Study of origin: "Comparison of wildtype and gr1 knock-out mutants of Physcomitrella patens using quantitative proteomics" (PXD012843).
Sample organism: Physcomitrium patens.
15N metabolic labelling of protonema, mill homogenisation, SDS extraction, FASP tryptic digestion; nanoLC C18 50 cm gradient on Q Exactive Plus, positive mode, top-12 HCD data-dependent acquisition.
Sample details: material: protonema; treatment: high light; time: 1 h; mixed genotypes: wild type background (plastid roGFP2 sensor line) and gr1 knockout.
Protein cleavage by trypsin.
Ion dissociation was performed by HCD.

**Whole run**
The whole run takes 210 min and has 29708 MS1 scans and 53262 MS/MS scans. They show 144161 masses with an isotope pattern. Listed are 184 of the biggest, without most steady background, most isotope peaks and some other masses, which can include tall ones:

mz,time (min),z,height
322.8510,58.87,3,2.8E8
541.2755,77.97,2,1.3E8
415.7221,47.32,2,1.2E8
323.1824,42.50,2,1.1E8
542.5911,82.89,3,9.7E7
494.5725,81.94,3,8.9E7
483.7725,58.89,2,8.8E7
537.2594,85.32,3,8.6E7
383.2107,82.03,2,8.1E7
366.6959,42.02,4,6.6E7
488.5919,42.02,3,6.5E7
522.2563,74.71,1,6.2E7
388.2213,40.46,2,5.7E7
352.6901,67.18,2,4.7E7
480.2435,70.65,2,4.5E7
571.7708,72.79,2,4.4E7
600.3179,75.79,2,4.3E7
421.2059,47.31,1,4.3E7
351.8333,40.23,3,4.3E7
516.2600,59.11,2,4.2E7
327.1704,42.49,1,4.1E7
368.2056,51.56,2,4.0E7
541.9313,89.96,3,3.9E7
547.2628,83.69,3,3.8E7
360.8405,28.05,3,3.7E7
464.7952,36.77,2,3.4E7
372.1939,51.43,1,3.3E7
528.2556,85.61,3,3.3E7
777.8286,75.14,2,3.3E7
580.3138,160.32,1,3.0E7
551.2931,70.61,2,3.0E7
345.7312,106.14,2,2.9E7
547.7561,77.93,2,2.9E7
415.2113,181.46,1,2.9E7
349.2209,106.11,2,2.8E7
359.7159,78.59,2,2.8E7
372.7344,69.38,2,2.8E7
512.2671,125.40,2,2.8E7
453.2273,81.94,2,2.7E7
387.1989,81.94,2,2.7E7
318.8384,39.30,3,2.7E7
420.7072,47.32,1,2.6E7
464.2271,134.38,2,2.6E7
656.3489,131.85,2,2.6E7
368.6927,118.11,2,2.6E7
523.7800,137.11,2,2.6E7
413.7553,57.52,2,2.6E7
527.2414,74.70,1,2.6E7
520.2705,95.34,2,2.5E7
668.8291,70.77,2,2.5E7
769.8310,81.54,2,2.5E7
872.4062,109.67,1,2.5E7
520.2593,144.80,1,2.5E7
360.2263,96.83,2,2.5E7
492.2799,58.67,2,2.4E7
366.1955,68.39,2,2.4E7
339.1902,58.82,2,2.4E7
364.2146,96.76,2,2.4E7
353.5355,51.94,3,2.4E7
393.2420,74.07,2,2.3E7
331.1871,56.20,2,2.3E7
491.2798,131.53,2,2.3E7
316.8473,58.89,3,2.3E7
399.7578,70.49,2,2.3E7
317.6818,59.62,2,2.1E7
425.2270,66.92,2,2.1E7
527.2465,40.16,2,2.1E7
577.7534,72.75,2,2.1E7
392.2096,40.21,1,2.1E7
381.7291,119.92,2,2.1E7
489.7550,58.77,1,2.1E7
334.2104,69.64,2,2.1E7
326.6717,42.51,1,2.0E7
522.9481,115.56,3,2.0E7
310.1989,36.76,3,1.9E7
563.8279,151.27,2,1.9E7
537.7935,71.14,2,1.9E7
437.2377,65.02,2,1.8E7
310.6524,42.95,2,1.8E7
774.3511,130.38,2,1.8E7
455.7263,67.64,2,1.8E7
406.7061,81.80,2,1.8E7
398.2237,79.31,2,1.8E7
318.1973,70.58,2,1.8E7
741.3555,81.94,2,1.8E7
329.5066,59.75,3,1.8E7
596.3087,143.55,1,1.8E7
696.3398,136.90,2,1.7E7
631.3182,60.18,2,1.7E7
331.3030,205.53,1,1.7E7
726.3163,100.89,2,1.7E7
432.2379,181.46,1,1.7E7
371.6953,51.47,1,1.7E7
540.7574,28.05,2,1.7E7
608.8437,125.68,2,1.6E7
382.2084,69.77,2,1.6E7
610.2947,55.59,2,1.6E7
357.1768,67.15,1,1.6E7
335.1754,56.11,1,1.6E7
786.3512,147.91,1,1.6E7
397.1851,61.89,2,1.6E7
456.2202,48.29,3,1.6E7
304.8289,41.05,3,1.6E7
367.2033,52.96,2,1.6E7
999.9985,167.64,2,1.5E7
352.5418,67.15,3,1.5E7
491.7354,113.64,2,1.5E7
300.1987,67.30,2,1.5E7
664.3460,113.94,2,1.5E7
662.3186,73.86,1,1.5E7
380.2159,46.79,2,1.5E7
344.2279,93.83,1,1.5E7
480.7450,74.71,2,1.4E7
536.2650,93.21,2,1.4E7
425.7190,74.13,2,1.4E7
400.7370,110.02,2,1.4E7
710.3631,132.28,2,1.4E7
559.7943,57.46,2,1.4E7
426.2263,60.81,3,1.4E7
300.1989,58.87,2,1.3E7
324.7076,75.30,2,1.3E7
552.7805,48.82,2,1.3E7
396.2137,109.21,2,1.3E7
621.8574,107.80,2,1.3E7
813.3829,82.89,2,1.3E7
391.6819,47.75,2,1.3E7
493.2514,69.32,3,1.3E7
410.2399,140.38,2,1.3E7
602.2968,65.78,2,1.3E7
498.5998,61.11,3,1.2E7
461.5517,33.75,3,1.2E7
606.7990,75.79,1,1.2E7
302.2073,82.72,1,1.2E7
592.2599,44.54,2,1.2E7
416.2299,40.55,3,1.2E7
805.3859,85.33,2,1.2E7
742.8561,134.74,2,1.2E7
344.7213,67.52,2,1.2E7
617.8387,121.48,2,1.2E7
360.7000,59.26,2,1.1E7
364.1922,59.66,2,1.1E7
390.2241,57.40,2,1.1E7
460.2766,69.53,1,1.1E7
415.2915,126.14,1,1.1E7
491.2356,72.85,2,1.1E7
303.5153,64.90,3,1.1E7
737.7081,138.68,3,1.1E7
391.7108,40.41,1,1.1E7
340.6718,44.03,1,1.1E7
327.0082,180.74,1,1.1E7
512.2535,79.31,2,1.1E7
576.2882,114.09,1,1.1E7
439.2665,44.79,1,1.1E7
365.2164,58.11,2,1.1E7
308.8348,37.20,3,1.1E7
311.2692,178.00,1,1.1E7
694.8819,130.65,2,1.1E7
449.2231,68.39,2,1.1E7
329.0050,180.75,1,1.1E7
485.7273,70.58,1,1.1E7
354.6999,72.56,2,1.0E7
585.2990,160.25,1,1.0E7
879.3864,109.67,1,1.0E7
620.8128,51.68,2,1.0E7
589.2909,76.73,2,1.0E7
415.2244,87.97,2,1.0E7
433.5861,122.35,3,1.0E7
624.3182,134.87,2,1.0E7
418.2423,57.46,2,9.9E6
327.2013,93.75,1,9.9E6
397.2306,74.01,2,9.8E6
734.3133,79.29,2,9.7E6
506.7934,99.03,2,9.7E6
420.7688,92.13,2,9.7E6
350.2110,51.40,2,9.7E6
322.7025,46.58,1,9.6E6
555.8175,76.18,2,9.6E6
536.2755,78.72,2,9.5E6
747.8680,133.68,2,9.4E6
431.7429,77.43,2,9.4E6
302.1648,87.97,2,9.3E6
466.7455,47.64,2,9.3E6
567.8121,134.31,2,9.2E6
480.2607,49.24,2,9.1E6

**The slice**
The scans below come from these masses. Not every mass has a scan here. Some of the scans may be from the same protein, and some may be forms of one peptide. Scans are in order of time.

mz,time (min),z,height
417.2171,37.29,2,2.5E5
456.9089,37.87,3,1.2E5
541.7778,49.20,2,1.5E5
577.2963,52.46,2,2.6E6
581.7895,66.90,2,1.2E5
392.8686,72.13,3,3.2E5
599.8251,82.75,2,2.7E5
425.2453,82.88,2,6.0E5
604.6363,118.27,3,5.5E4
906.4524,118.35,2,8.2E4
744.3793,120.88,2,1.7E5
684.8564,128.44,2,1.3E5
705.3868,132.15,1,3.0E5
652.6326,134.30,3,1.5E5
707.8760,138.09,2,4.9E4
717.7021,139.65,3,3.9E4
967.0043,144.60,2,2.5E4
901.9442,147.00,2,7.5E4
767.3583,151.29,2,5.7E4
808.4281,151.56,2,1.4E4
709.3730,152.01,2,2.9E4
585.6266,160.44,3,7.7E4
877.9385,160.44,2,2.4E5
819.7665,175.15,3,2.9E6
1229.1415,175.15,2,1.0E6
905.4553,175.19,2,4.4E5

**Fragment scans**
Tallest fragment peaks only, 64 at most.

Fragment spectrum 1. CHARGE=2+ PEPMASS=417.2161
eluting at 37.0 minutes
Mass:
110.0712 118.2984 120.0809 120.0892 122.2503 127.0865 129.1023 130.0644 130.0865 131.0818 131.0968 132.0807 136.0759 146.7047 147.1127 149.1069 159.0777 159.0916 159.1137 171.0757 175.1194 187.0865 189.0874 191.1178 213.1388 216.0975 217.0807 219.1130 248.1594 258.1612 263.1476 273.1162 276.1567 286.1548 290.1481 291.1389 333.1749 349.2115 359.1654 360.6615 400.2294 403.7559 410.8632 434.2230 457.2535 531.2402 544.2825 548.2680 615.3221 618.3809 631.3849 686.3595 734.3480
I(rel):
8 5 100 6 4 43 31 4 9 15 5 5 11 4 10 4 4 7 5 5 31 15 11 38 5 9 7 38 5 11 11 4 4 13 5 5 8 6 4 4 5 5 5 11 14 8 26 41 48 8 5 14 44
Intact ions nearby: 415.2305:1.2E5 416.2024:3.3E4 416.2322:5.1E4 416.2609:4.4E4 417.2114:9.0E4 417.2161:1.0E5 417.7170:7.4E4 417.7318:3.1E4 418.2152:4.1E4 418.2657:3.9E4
Fragment assignments:
| m/z | ion |
|---|---|
| 129.10 | y1-H2O |
| 130.09 | y1-NH3 |
| 147.11 | y1 |
| 159.09 | immonium W |
| 258.16 | a2 |
| 276.16 | y2 |
| 286.15 | b2 |
| 333.17 | y3 |
| 359.17 | y6-NH3 2+ |
| 434.22 | y4 |
| 531.24 | y5-NH3 |
| 548.27 | y5 |
| 734.35 | y6 |
Candidates, best first:
1) VWNTGEK: strong
Protein: GDSL esterase/lipase (LOC112274425, A9T7R2)

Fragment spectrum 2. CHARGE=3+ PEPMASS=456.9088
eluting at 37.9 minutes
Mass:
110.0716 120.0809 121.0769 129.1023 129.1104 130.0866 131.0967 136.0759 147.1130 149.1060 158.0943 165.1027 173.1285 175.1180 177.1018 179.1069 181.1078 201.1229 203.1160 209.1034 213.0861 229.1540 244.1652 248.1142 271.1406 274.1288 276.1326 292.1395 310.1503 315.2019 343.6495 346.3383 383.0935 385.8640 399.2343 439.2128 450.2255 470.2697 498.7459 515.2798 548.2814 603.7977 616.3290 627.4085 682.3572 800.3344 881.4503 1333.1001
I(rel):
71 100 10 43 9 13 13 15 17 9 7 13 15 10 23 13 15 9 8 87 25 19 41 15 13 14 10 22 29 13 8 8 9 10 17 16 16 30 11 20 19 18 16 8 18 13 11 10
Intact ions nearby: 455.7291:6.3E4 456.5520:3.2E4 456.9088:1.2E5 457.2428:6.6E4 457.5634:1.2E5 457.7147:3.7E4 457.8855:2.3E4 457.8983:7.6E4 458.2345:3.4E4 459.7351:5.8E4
Fragment assignments:
| m/z | ion |
|---|---|
| 129.10 | y1-H2O |
| 130.09 | y1-NH3 |
| 147.11 | y1 |
| 244.17 | y2 |
| 271.14 | internal-AAGA |
| 315.20 | y3 |
| 399.23 | b5 |
| 450.23 | y9 2+ |
| 470.27 | b6 |
| 515.28 | y5 |
| 616.33 | y6 |
| 682.36 | b8 |
Candidates, best first:
1) KAAGAAPDATAEAPK: very strong
Protein: Photosystem I reaction center subunit II, chloroplastic (LOC112293225, A9REG3)

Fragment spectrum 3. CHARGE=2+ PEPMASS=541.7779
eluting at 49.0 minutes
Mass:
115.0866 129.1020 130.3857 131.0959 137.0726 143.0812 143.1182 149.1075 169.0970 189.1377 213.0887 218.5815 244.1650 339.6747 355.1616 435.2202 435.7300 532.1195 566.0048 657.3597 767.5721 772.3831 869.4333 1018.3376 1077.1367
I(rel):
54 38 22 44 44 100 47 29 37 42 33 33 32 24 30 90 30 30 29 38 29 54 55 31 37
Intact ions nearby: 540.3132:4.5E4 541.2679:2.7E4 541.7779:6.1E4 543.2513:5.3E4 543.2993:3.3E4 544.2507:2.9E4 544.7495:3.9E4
Fragment assignments:
| m/z | ion |
|---|---|
| 115.09 | a2 |
| 129.10 | y1-H2O |
| 143.08 | b2 |
| 169.10 | internal-AP |
| 213.09 | internal-PD |
| 244.17 | y2 |
| 355.16 | internal-AAPD |
| 435.22 | y9 2+ |
| 657.36 | y7 |
| 772.38 | y8 |
| 869.43 | y9 |
Candidates, best first:
1) AAAPDAAAEAPK: strong
Protein: a variant or close relative of Photosystem I reaction center subunit II, chloroplastic (LOC112293225, A9REG3)

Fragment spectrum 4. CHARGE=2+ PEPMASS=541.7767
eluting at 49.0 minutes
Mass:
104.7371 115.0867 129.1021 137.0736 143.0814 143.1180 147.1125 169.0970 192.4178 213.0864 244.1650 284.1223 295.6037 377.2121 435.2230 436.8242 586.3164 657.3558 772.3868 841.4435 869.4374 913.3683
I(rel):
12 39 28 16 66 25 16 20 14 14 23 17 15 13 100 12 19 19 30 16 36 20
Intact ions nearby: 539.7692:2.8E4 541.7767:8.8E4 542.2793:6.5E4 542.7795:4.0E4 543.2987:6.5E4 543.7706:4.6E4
The same precursor as scan 3 and at about the same time. Shared peaks include scan 3's b2, y2, y7, y8, y9 and y9 2+.
Fragment assignments:
| m/z | ion |
|---|---|
| 115.09 | a2 |
| 129.10 | y1-H2O |
| 143.08 | b2 |
| 147.11 | y1 |
| 169.10 | internal-AP |
| 213.09 | internal-PD |
| 244.17 | y2 |
| 284.12 | internal-APD |
| 435.22 | y9 2+ |
| 586.32 | y6 |
| 657.36 | y7 |
| 772.39 | y8 |
| 869.44 | y9 |
Candidates, best first:
1) AAAPDAAAEAPK: very strong
Protein: a variant or close relative of Photosystem I reaction center subunit II, chloroplastic (LOC112293225, A9REG3)

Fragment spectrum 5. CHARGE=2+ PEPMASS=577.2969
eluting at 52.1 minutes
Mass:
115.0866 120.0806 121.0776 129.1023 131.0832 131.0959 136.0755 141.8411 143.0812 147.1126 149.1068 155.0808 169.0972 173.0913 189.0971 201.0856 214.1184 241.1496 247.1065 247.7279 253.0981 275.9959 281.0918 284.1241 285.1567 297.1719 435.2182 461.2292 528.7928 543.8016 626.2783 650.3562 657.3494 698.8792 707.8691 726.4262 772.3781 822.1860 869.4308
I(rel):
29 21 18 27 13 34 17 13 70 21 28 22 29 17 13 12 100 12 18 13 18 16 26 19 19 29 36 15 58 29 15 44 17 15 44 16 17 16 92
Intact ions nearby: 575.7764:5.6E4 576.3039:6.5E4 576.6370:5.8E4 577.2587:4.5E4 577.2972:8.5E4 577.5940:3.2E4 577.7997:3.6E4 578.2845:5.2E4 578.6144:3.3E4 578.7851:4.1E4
Compared with scan 3, the neutral mass is about 71.04 Da heavier. Shared peaks include scan 3's b2, y7, y8, y9 and y9 2+.
Fragment assignments:
| m/z | ion |
|---|---|
| 115.09 | a2 |
| 129.10 | y1-H2O |
| 143.08 | b2 |
| 147.11 | y1 |
| 214.12 | b3 |
| 284.12 | internal-APD |
| 285.16 | b4 |
| 435.22 | y9 2+ |
| 657.35 | y7 |
| 772.38 | y8 |
| 869.43 | y9 |
Candidates, best first:
1) AAAAPDAAAEAPK: very strong
Protein: a variant or close relative of Photosystem I reaction center subunit II, chloroplastic (LOC112293225, A9REG3)

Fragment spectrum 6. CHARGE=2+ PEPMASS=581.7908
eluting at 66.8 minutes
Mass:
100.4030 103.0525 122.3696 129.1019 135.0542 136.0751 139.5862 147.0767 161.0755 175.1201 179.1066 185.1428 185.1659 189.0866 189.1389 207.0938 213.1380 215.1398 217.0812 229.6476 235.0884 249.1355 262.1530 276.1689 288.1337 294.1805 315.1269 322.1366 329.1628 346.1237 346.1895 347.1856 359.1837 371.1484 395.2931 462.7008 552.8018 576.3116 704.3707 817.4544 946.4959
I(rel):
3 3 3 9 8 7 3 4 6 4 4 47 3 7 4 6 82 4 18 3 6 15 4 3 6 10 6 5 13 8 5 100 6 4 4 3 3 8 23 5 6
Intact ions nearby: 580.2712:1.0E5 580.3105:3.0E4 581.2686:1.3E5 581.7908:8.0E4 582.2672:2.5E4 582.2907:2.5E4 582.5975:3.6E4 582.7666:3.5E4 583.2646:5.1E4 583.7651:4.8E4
Fragment assignments:
| m/z | ion |
|---|---|
| 175.12 | y1 |
| 189.09 | a2 |
| 217.08 | b2 |
| 346.12 | b3 |
| 576.31 | y6 |
| 704.37 | y8 |
| 817.45 | y9 |
| 946.50 | y10 |
Candidates, best first:
1) SEEIGASGSLGR: strong
Protein: Selenoprotein O (LOC112286702, A0A2K1K475)

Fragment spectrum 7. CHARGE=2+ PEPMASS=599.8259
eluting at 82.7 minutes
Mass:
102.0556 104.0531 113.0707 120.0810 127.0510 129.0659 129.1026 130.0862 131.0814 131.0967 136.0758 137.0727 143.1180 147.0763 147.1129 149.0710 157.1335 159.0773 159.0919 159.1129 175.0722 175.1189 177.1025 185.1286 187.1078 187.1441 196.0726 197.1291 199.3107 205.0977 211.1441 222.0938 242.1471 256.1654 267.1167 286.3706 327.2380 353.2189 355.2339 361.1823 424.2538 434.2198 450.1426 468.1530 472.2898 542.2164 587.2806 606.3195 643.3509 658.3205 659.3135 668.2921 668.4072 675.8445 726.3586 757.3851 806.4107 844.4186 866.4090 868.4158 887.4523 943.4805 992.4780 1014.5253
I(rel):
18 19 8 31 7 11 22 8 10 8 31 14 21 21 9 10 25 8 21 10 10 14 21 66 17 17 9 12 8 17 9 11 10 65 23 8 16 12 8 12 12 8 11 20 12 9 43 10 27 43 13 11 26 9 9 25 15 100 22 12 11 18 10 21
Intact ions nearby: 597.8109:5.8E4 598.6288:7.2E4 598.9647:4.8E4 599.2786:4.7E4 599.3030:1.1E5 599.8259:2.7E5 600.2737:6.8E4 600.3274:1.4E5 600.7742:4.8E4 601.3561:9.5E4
Fragment assignments:
| m/z | ion |
|---|---|
| 102.06 | immonium E |
| 157.13 | a2 |
| 175.12 | y1 |
| 185.13 | b2 |
| 256.17 | b3 |
| 327.24 | a4 |
| 355.23 | b4 |
| 361.18 | y3 |
| 424.25 | b5-H2O |
| 587.28 | y5 |
| 658.32 | y6 |
| 757.39 | y7 |
| 844.42 | y8 |
| 943.48 | y9 |
| 1014.53 | y10 |
Candidates, best first:
1) LAAVSVAPEGER: very strong
Protein: Inositol-pentakisphosphate 2-kinase (LOC112287501, A0A2K1LB59)

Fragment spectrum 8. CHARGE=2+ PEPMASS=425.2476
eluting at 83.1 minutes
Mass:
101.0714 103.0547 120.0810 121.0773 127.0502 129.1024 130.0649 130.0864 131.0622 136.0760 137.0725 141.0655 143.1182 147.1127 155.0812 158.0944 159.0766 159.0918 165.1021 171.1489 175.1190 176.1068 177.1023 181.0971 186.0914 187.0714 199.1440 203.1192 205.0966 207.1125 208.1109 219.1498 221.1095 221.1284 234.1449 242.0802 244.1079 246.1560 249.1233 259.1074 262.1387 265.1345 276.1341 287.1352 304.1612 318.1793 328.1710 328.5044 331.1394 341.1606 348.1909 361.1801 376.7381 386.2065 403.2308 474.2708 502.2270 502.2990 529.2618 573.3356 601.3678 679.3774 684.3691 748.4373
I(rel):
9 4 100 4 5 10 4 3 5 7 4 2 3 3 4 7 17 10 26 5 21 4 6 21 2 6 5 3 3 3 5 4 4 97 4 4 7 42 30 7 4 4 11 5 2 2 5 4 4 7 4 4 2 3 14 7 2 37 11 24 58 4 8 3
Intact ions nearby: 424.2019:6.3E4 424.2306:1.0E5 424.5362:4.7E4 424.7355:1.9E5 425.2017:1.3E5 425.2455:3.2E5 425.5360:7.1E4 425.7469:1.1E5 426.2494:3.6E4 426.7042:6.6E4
Fragment assignments:
| m/z | ion |
|---|---|
| 120.08 | immonium F |
| 158.09 | y1-NH3 |
| 171.15 | internal-VV-CO |
| 175.12 | y1 |
| 199.14 | internal-VV |
| 221.13 | a2 |
| 249.12 | b2 |
| 287.14 | y2-NH3 |
| 304.16 | y2 |
| 348.19 | b3 |
| 386.21 | y3-NH3 |
| 403.23 | y3 |
| 502.30 | y4 |
| 601.37 | y5 |
| 748.44 | y6 |
Candidates, best first:
1) TFVVVER: very strong
Protein: Small ribosomal subunit protein uS17c (LOC112288797, A0A2K1JUQ4)

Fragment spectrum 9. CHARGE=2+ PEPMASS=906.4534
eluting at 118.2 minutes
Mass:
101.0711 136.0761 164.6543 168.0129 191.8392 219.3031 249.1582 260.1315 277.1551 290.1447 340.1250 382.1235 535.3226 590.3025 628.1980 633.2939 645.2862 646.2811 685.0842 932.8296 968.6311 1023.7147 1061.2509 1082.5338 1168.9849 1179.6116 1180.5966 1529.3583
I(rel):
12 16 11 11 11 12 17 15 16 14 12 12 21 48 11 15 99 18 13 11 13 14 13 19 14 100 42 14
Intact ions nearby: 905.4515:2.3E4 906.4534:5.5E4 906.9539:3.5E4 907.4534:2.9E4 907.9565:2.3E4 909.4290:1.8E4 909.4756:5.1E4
Fragment assignments:
| m/z | ion |
|---|---|
| 101.07 | immonium Q |
| 136.08 | immonium Y |
| 249.16 | a2 |
| 277.16 | b2 |
| 290.14 | y2 |
| 535.32 | internal-PPQLV |
| 590.30 | y10 2+ |
| 633.29 | b5 |
| 645.29 | y5 |
| 1082.53 | y9 |
| 1179.61 | y10 |
Candidates, best first:
1) YLQNNPPQLVPEEDR: strong
Protein: Acetylornithine deacetylase (LOC112283457, A9RKM4)

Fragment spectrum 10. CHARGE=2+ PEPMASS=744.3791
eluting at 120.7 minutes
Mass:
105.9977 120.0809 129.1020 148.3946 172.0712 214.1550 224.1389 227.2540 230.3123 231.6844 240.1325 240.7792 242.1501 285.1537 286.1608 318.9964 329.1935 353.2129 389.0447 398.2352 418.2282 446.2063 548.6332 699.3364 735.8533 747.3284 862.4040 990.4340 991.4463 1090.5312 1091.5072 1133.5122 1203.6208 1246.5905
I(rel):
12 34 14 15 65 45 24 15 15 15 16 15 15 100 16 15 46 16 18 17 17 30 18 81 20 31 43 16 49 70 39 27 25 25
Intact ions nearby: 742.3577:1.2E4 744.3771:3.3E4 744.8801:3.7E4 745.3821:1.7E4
Fragment assignments:
| m/z | ion |
|---|---|
| 172.07 | b2 |
| 285.15 | b3 |
| 329.19 | y3 |
| 398.24 | b4 |
| 699.34 | y7 |
| 735.85 | precursor-NH3 2+ |
| 862.40 | y8 |
| 991.45 | y9 |
| 1090.53 | y10 |
| 1203.62 | y11 |
Candidates, best first:
1) GNLIVEYPGSEPGR: very strong
Protein: Acetylornithine deacetylase (LOC112283457, A9RKM4)

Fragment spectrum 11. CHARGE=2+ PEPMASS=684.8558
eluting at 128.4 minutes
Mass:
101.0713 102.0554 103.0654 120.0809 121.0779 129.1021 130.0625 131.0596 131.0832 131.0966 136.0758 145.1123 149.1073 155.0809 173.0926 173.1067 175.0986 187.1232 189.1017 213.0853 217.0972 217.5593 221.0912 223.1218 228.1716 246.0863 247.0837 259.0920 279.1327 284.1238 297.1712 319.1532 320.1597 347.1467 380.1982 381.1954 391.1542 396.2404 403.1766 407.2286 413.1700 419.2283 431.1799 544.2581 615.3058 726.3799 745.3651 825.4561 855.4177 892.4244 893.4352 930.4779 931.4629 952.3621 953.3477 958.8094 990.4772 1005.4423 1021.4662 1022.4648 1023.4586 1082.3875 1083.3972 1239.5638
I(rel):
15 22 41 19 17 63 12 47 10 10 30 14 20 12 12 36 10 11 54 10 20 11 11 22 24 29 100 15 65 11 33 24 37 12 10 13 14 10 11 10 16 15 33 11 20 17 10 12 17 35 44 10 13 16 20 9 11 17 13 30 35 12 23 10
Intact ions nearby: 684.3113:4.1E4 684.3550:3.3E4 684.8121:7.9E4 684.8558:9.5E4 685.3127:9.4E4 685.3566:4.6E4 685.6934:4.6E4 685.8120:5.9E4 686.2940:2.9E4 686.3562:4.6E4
Fragment assignments:
| m/z | ion |
|---|---|
| 102.06 | immonium E |
| 136.08 | immonium Y |
| 155.08 | b2-H2O |
| 173.09 | b2 |
| 279.13 | y2 |
| 284.12 | b3-H2O |
| 407.23 | y3 |
| 413.17 | b4-H2O |
| 431.18 | b4 |
| 544.26 | b5 |
| 726.38 | y6 |
| 825.46 | y7 |
Candidates, best first:
1) ATEEIVGYVKPY: very strong
Protein: Acetylornithine deacetylase (LOC112283457, A9RKM4)

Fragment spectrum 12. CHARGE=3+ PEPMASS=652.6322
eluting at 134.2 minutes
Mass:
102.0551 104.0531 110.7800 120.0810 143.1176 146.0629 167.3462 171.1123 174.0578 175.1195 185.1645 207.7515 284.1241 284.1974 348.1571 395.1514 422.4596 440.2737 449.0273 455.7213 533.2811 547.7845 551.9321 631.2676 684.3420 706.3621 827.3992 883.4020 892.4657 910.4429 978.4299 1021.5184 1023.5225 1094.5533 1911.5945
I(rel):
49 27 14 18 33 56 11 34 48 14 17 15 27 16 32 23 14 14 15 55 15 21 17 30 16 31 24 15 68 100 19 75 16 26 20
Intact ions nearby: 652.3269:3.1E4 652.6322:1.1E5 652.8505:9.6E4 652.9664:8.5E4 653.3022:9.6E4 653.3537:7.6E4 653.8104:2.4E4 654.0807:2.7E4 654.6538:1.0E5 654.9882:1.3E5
Fragment assignments:
| m/z | ion |
|---|---|
| 102.06 | immonium E |
| 104.05 | immonium M |
| 120.08 | immonium F |
| 146.06 | a1 |
| 174.06 | b1 |
| 175.12 | y1 |
| 284.12 | internal-PAD |
| 348.16 | internal-FEA |
| 440.27 | y3 |
| 455.72 | y7 2+ |
| 547.78 | y9 2+ |
| 551.93 | y14 3+ |
| 684.34 | y5 |
| 827.40 | y14 2+ |
| 883.40 | y15-NH3 2+ |
| 910.44 | y7 |
| 1023.52 | y8 |
| 1094.55 | y9 |
Candidates, best first:
1) [+42.0106]-MEPADFEALPEEDKHR: very strong
Protein: Mitochondrial import inner membrane translocase subunit (LOC112273524, A0A2K1IU87)

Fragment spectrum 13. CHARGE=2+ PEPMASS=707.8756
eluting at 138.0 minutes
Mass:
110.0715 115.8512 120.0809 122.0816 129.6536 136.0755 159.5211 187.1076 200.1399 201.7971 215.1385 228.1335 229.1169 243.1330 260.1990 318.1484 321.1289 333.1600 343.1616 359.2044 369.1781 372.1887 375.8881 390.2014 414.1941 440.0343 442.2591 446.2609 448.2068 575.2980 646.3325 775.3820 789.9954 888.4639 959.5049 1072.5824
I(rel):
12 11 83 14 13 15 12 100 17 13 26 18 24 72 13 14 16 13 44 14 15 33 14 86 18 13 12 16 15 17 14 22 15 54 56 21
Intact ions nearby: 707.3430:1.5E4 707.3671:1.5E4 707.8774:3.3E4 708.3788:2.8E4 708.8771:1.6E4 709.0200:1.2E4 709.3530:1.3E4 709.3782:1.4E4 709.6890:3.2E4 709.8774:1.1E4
Fragment assignments:
| m/z | ion |
|---|---|
| 229.12 | b2 |
| 260.20 | y2 |
| 343.16 | b3 |
| 414.19 | internal-DNLA |
| 446.26 | y4 |
| 575.30 | y5 |
| 646.33 | y6 |
| 775.38 | y7 |
| 888.46 | y8 |
| 959.50 | y9 |
| 1072.58 | y10 |
Candidates, best first:
1) IDNLALEAEGELK: very strong
Protein: Inositol-pentakisphosphate 2-kinase (LOC112287501, A0A2K1LB59)

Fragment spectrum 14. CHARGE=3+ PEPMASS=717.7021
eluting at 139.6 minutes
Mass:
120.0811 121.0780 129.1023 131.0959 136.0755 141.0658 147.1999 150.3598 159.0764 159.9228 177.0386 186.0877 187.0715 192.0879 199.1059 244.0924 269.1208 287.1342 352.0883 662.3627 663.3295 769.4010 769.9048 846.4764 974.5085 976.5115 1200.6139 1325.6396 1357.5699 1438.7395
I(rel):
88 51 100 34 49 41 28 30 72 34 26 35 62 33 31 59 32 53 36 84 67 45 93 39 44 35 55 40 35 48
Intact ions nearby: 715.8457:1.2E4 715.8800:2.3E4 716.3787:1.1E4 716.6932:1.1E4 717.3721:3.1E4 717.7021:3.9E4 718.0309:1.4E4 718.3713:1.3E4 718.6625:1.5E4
Fragment assignments:
| m/z | ion |
|---|---|
| 120.08 | immonium F |
| 136.08 | immonium Y |
| 159.08 | a2 |
| 186.09 | internal-AN |
| 187.07 | b2 |
| 244.09 | b3 |
| 662.36 | y6 |
| 663.33 | y12 2+ |
| 769.40 | y14 2+ |
| 769.90 | y14 2+ M+1 |
| 976.51 | y9 |
| 1325.64 | y12 |
| 1438.74 | y13 |
Candidates, best first:
1) GEGAANIVLAYDGEKPSFVGR with an M+1 precursor: strong
Protein: Inositol-pentakisphosphate 2-kinase (LOC112287501, A0A2K1LB59)

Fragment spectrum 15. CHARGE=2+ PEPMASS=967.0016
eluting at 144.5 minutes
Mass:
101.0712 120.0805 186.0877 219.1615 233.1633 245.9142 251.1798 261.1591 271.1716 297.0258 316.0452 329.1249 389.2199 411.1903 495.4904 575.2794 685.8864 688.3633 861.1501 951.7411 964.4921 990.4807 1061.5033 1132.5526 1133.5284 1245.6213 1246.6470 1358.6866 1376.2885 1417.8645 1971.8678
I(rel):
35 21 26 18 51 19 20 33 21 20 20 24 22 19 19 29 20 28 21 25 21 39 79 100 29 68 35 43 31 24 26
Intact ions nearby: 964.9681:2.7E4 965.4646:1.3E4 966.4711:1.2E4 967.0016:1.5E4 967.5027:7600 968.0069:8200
Fragment assignments:
| m/z | ion |
|---|---|
| 101.07 | immonium Q |
| 120.08 | immonium F |
| 186.09 | internal-QG |
| 233.16 | a2 |
| 261.16 | b2 |
| 389.22 | b3 |
| 575.28 | b5 |
| 688.36 | b6 |
| 990.48 | y9 |
| 1061.50 | y10 |
| 1132.55 | y11 |
| 1245.62 | y12 |
Candidates, best first:
1) FLQGEIIAAGSEVNEVEK: strong
Protein: Uncharacterized protein (LOC112294166, A0A2K1L271)

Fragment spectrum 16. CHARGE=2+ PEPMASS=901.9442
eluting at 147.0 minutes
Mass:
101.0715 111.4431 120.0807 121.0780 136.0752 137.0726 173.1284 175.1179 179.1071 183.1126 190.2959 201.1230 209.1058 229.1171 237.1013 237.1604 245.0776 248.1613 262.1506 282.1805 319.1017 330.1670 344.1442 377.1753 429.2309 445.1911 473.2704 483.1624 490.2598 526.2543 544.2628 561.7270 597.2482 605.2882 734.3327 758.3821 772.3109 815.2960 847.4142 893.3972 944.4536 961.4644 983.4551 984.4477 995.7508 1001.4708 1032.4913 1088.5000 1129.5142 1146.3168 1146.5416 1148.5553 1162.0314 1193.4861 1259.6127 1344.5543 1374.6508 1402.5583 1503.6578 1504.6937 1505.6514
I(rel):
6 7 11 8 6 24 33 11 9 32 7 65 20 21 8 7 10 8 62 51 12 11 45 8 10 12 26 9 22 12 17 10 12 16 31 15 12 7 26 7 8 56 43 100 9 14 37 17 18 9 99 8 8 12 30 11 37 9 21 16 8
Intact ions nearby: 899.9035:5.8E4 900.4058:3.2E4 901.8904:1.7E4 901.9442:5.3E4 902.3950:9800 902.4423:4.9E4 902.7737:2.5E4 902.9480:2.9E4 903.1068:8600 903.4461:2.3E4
Fragment assignments:
| m/z | ion |
|---|---|
| 173.13 | a2 |
| 175.12 | y1 |
| 183.11 | b2-H2O |
| 201.12 | b2 |
| 229.12 | internal-VE |
| 245.08 | internal-ED |
| 262.15 | y2 |
| 282.18 | b3-H2O |
| 330.17 | internal-TVE |
| 344.14 | internal-VED |
| 377.18 | y3 |
| 429.23 | b4 |
| 445.19 | internal-TVED |
| 490.26 | y4 |
| 526.25 | b5-H2O |
| 544.26 | b5 |
| 605.29 | y5 |
| 734.33 | y6 |
| 847.41 | y7 |
| 961.46 | y8 |
| 1032.49 | y9 |
| 1129.51 | y10-NH3 |
| 1146.54 | y10 |
| 1259.61 | y11 |
| 1374.65 | y12 |
Candidates, best first:
1) VTVEDINANIEDLDSR: very strong
Protein: Acetylornithine deacetylase (LOC112283457, A9RKM4)
Further peaks fit a co-eluting peptide: NM[+15.9949]ITGAAQM[+15.9949]DGAILVVSGADGPMPQTK [z=3] - y2 248.16, y4 473.27, y7 758.38, y9 944.45, y10 1001.47, y11 1088.50, b12 1193.49

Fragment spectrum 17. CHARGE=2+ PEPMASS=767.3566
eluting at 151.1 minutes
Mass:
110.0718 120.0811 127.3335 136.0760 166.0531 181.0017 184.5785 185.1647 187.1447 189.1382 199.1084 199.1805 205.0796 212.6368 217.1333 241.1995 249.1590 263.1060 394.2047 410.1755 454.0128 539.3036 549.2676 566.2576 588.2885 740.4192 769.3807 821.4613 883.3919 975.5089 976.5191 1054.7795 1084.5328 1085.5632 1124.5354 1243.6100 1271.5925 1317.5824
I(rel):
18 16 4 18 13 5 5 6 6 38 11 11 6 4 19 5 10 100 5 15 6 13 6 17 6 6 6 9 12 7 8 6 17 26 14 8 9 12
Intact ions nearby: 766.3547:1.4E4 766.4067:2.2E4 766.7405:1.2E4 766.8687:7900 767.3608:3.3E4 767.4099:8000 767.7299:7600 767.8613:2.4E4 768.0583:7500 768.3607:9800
Fragment assignments:
| m/z | ion |
|---|---|
| 110.07 | immonium H |
| 120.08 | immonium F |
| 136.08 | immonium Y |
| 166.05 | y1 |
| 199.11 | y2-CH4SO |
| 263.11 | y2 |
| 410.18 | y3 |
| 566.26 | b5 |
| 883.39 | b8 |
| 1124.54 | b10 |
| 1243.61 | a11 |
| 1271.59 | b11 |
Candidates, best first:
1) HAEIDPYGIQFPM[+15.9949]: strong
Protein: GDSL esterase/lipase (LOC112274425, A9T7R2)

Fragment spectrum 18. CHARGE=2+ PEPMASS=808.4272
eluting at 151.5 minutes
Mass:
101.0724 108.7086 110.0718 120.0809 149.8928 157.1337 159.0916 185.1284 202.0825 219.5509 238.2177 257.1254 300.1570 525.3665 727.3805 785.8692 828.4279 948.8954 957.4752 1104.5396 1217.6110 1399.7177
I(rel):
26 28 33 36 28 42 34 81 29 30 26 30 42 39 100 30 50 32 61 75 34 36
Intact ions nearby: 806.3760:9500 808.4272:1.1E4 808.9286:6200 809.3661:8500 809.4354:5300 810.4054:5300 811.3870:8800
Fragment assignments:
| m/z | ion |
|---|---|
| 120.08 | immonium F |
| 157.13 | a2 |
| 185.13 | b2 |
| 727.38 | y6 |
| 828.43 | y7 |
| 957.48 | y8 |
| 1104.54 | y9 |
| 1217.61 | y10 |
Candidates, best first:
1) ALVDLFETPQNNVR: strong
Protein: Inositol-pentakisphosphate 2-kinase (LOC112287501, A0A2K1LB59)

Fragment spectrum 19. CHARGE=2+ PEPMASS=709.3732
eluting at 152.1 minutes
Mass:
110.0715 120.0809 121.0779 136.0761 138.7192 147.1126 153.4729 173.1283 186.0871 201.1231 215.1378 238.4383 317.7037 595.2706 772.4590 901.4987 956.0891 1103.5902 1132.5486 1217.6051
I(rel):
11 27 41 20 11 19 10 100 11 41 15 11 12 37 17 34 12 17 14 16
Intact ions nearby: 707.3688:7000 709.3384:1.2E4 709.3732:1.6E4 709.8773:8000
Fragment assignments:
| m/z | ion |
|---|---|
| 147.11 | y1 |
| 173.13 | a2 |
| 186.09 | internal-NA |
| 201.12 | b2 |
| 772.46 | y7 |
| 901.50 | y8 |
| 1103.59 | y10 |
| 1217.61 | y11 |
Candidates, best first:
1) TVNAMELAQEALK: strong
Protein: Acetylornithine deacetylase (LOC112283457, A9RKM4)

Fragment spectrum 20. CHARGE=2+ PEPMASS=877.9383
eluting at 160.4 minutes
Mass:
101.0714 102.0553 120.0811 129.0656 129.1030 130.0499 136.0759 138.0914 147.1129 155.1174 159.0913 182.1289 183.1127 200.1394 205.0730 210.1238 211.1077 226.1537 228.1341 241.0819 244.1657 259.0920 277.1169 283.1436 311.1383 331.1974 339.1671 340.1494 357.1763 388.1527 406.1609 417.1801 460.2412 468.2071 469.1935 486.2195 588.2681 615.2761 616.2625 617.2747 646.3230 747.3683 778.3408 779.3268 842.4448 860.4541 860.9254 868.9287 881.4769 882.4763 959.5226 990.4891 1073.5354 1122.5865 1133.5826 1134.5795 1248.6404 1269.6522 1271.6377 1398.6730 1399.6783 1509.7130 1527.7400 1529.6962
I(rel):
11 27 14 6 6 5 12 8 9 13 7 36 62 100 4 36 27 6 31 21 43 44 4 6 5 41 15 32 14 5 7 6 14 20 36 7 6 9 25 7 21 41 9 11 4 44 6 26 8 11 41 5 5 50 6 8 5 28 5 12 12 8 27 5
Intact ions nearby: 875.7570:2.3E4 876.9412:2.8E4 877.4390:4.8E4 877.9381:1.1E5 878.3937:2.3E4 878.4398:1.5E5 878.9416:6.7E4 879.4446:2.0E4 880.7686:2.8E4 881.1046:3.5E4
Fragment assignments:
| m/z | ion |
|---|---|
| 101.07 | a1 |
| 102.06 | immonium E |
| 120.08 | immonium F |
| 129.10 | y1-H2O |
| 136.08 | immonium Y |
| 147.11 | y1 |
| 159.09 | immonium W |
| 200.14 | a2 |
| 210.12 | b2-H2O |
| 211.11 | b2-NH3 |
| 226.15 | y2-H2O |
| 228.13 | b2 |
| 241.08 | internal-EE-H2O |
| 244.17 | y2 |
| 259.09 | internal-EE |
| 277.12 | internal-EF |
| 283.14 | internal-FY-CO |
| 311.14 | internal-FY |
| 331.20 | y3 |
| 339.17 | b3-H2O |
| 340.15 | b3-NH3 |
| 357.18 | b3 |
| 388.15 | internal-EEF-H2O |
| 406.16 | internal-EEF |
| 417.18 | internal-TWE |
| 460.24 | y4 |
| 468.21 | b4-H2O |
| 469.19 | b4-NH3 |
| 486.22 | b4 |
| 615.28 | b5-H2O |
| 616.26 | b5-NH3 |
| 646.32 | y5 |
| 747.37 | y6 |
| 778.34 | b6-H2O |
| 779.33 | b6-NH3 |
| 842.44 | y7-H2O |
| 860.45 | y7 |
| 868.93 | precursor-H2O 2+ |
| 959.52 | y8 |
| 990.49 | b8-H2O |
| 1122.59 | y9 |
| 1269.65 | y10 |
| 1509.71 | y12-H2O |
| 1527.74 | y12 |
Candidates, best first:
1) QVEEFYVITWESPK: very strong
Protein: Photosystem I reaction center subunit II, chloroplastic (LOC112293225, A9REG3)

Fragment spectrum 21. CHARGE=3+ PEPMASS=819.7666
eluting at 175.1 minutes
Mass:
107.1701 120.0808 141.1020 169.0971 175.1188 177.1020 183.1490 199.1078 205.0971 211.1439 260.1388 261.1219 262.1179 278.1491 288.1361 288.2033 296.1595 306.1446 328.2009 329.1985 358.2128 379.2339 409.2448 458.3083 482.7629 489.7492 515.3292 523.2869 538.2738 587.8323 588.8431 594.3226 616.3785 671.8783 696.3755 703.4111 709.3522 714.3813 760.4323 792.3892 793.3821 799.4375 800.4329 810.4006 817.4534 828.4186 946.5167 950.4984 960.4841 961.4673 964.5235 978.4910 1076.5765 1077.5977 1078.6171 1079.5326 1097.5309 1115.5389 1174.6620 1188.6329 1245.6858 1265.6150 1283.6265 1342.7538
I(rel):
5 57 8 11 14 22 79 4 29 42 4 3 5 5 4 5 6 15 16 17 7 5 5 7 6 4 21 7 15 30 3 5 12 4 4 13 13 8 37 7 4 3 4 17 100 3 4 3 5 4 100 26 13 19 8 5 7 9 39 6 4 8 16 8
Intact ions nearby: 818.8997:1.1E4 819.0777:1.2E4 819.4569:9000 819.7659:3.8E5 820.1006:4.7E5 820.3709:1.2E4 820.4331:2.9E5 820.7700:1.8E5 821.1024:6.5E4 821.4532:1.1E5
Fragment assignments:
| m/z | ion |
|---|---|
| 120.08 | immonium F |
| 141.10 | internal-PA-CO |
| 169.10 | internal-PA |
| 175.12 | y1 |
| 177.10 | a2 |
| 183.15 | internal-PI-CO |
| 199.11 | internal-TP |
| 205.10 | b2 |
| 211.14 | internal-PI |
| 262.12 | internal-FGG |
| 278.15 | a3 |
| 288.14 | b3-H2O |
| 288.20 | y2 |
| 296.16 | internal-TPP |
| 306.14 | b3 |
| 358.21 | internal-PIF |
| 379.23 | internal-PAPI |
| 409.24 | internal-PPTL |
| 458.31 | y4 |
| 482.76 | y10 2+ |
| 515.33 | y5 |
| 523.29 | internal-PPTLN |
| 587.83 | y12 2+ |
| 594.32 | internal-PPTLNA |
| 616.38 | y6 |
| 671.88 | y14 2+ |
| 696.38 | b7-H2O |
| 703.41 | y7 |
| 714.38 | b7 |
| 760.43 | y8 |
| 799.44 | y9-H2O |
| 800.43 | y9-NH3 |
| 817.45 | y9 |
| 828.42 | b8 |
| 946.52 | y10-H2O |
| 964.52 | y10 |
| 1076.58 | y22 2+ |
| 1077.60 | y11 |
| 1097.53 | b11-H2O |
| 1115.54 | b11 |
| 1174.66 | y12 |
| 1245.69 | y13 |
| 1265.62 | b13-H2O |
| 1283.63 | b13 |
| 1342.75 | y14 |
Candidates, best first:
1) GFTPPTLNADTPAPIFGGSTGGLLR: very strong
Protein: Photosystem I reaction center subunit II, chloroplastic (LOC112293225, A9REG3)

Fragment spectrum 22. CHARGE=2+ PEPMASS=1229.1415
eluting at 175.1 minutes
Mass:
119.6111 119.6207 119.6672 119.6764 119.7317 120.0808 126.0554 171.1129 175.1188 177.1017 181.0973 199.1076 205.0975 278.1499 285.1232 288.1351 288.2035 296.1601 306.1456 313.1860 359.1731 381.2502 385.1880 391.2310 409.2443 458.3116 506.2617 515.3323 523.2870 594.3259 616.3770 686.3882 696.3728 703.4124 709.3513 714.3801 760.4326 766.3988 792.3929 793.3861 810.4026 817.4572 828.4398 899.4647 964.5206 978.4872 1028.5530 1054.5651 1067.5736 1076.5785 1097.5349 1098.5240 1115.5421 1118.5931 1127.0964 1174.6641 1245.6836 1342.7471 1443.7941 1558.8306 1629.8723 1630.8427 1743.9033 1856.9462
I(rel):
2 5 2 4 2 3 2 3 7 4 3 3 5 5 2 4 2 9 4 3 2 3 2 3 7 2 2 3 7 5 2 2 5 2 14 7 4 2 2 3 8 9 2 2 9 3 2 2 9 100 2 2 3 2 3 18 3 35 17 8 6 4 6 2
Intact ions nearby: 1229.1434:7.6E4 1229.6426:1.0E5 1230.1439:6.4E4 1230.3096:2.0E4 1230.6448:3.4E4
Same neutral mass as scan 21, at another charge and at about the same time. Recurring here: scan 21's y7, y8, y9, y10, y12, y13, y14 and y22 2+.
Fragment assignments:
| m/z | ion |
|---|---|
| 120.08 | immonium F |
| 171.11 | internal-GL |
| 175.12 | y1 |
| 177.10 | a2 |
| 181.10 | internal-TP-H2O |
| 199.11 | internal-TP |
| 205.10 | b2 |
| 278.15 | a3 |
| 288.14 | b3-H2O |
| 288.20 | y2 |
| 296.16 | internal-TPP |
| 306.15 | b3 |
| 385.19 | b4-H2O |
| 409.24 | internal-PPTL |
| 458.31 | y4 |
| 515.33 | y5 |
| 523.29 | internal-PPTLN |
| 594.33 | internal-PPTLNA |
| 616.38 | y6 |
| 686.39 | y7-NH3 |
| 696.37 | b7-H2O |
| 703.41 | y7 |
| 714.38 | b7 |
| 760.43 | y8 |
| 810.40 | b8-H2O |
| 817.46 | y9 |
| 828.44 | b8 |
| 899.46 | b9 |
| 964.52 | y10 |
| 1067.57 | y22-H2O 2+ |
| 1076.58 | y22 2+ |
| 1097.53 | b11-H2O |
| 1098.52 | b11-NH3 |
| 1115.54 | b11 |
| 1118.59 | y23-NH3 2+ |
| 1127.10 | y23 2+ |
| 1174.66 | y12 |
| 1245.68 | y13 |
| 1342.75 | y14 |
| 1443.79 | y15 |
| 1558.83 | y16 |
| 1629.87 | y17 |
| 1743.90 | y18 |
Candidates, best first:
1) GFTPPTLNADTPAPIFGGSTGGLLR: very strong
Protein: Photosystem I reaction center subunit II, chloroplastic (LOC112293225, A9REG3)

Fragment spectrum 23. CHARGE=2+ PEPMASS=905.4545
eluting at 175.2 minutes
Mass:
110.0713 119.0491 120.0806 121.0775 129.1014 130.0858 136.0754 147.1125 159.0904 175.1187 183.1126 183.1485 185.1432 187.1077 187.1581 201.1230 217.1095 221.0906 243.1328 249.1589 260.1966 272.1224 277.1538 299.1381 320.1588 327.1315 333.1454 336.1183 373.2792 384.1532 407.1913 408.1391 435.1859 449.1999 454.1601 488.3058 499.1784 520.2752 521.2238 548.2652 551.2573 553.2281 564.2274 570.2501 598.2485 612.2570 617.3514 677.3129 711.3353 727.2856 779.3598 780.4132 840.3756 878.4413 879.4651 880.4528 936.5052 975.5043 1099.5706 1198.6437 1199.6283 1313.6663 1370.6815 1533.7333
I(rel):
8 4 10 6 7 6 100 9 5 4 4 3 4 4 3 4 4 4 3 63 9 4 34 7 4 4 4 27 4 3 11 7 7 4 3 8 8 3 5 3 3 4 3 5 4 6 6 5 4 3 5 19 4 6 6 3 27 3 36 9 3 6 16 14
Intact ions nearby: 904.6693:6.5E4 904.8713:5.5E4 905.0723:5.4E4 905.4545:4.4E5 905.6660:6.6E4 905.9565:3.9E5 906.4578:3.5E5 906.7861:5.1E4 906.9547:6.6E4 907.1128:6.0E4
Fragment assignments:
| m/z | ion |
|---|---|
| 129.10 | y1-H2O |
| 130.09 | y1-NH3 |
| 136.08 | immonium Y |
| 147.11 | y1 |
| 221.09 | internal-YG |
| 249.16 | a2 |
| 260.20 | y2 |
| 272.12 | internal-GDV |
| 277.15 | b2 |
| 299.14 | internal-YY-CO |
| 320.16 | internal-VYG |
| 327.13 | internal-YY |
| 336.12 | internal-YGD |
| 373.28 | y3 |
| 384.15 | internal-YYG |
| 408.14 | internal-YED |
| 435.19 | internal-YGDV |
| 449.20 | internal-GVYE |
| 488.31 | y4 |
| 499.18 | internal-YYGD |
| 521.22 | internal-YEDI |
| 612.26 | b5 |
| 617.35 | y5 |
| 711.34 | b6 |
| 780.41 | y6 |
| 879.47 | y7 |
| 936.51 | y8 |
| 1099.57 | y9 |
| 1198.64 | y10 |
| 1313.67 | y11 |
| 1370.68 | y12 |
| 1533.73 | y13 |
Candidates, best first:
1) LYYGDVYGVYEDILK: very strong
Protein: GDSL esterase/lipase (LOC112274425, A9T7R2)

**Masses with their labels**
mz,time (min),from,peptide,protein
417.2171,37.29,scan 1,VWNTGEK,GDSL esterase/lipase (A9T7R2)
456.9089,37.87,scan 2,KAAGAAPDATAEAPK,"Photosystem I reaction center subunit II, chloroplastic (A9REG3)"
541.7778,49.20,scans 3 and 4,AAAPDAAAEAPK,"a variant or close relative of Photosystem I reaction center subunit II, chloroplastic (A9REG3)"
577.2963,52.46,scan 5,AAAAPDAAAEAPK,"a variant or close relative of Photosystem I reaction center subunit II, chloroplastic (A9REG3)"
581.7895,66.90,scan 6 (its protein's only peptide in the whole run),SEEIGASGSLGR,Selenoprotein O (A0A2K1K475) (rests on one peptide)
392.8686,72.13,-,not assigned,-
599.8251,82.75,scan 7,LAAVSVAPEGER,Inositol-pentakisphosphate 2-kinase (A0A2K1LB59)
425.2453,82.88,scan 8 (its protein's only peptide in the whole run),TFVVVER,Small ribosomal subunit protein uS17c (A0A2K1JUQ4) (rests on one peptide)
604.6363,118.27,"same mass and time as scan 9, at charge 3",YLQNNPPQLVPEEDR,Acetylornithine deacetylase (A9RKM4)
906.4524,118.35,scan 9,YLQNNPPQLVPEEDR,Acetylornithine deacetylase (A9RKM4)
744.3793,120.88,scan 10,GNLIVEYPGSEPGR,Acetylornithine deacetylase (A9RKM4)
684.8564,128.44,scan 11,ATEEIVGYVKPY,Acetylornithine deacetylase (A9RKM4)
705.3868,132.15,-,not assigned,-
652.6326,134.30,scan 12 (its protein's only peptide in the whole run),[+42.0106]-MEPADFEALPEEDKHR,Mitochondrial import inner membrane translocase subunit (A0A2K1IU87) (rests on one peptide)
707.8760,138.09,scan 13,IDNLALEAEGELK,Inositol-pentakisphosphate 2-kinase (A0A2K1LB59)
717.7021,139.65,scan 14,GEGAANIVLAYDGEKPSFVGR with an M+1 precursor,Inositol-pentakisphosphate 2-kinase (A0A2K1LB59)
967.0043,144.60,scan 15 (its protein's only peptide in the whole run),FLQGEIIAAGSEVNEVEK,Uncharacterized protein (A0A2K1L271) (rests on one peptide)
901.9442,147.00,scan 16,VTVEDINANIEDLDSR,Acetylornithine deacetylase (A9RKM4)
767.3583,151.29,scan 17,HAEIDPYGIQFPM[+15.9949],GDSL esterase/lipase (A9T7R2)
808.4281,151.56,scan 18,ALVDLFETPQNNVR,Inositol-pentakisphosphate 2-kinase (A0A2K1LB59)
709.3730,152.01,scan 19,TVNAMELAQEALK,Acetylornithine deacetylase (A9RKM4)
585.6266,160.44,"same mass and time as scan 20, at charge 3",QVEEFYVITWESPK,"Photosystem I reaction center subunit II, chloroplastic (A9REG3)"
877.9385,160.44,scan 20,QVEEFYVITWESPK,"Photosystem I reaction center subunit II, chloroplastic (A9REG3)"
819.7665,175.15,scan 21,GFTPPTLNADTPAPIFGGSTGGLLR,"Photosystem I reaction center subunit II, chloroplastic (A9REG3)"
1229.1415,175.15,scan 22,GFTPPTLNADTPAPIFGGSTGGLLR,"Photosystem I reaction center subunit II, chloroplastic (A9REG3)"
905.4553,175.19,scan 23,LYYGDVYGVYEDILK,GDSL esterase/lipase (A9T7R2)

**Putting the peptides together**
- Scans 1, 17 and 23: 3 peptides of GDSL esterase/lipase (LOC112274425, A9T7R2). These scans cover residues 57-69, 123-129 and 303-317 of its 414 residues.
- Scans 2, 3, 4, 5, 20, 21 and 22: 5 peptides of Photosystem I reaction center subunit II, chloroplastic (LOC112293225, A9REG3) or of its close relatives.
- Scans 7, 13, 14 and 18: 4 peptides of Inositol-pentakisphosphate 2-kinase (LOC112287501, A0A2K1LB59). These scans cover residues 44-64, 265-278, 307-318 and 394-406 of its 507 residues.
- Scans 9, 10, 11, 16 and 19: 5 peptides of Acetylornithine deacetylase (LOC112283457, A9RKM4). These scans cover residues 28-42, 74-87, 225-237, 306-321 and 365-376 of its 434 residues.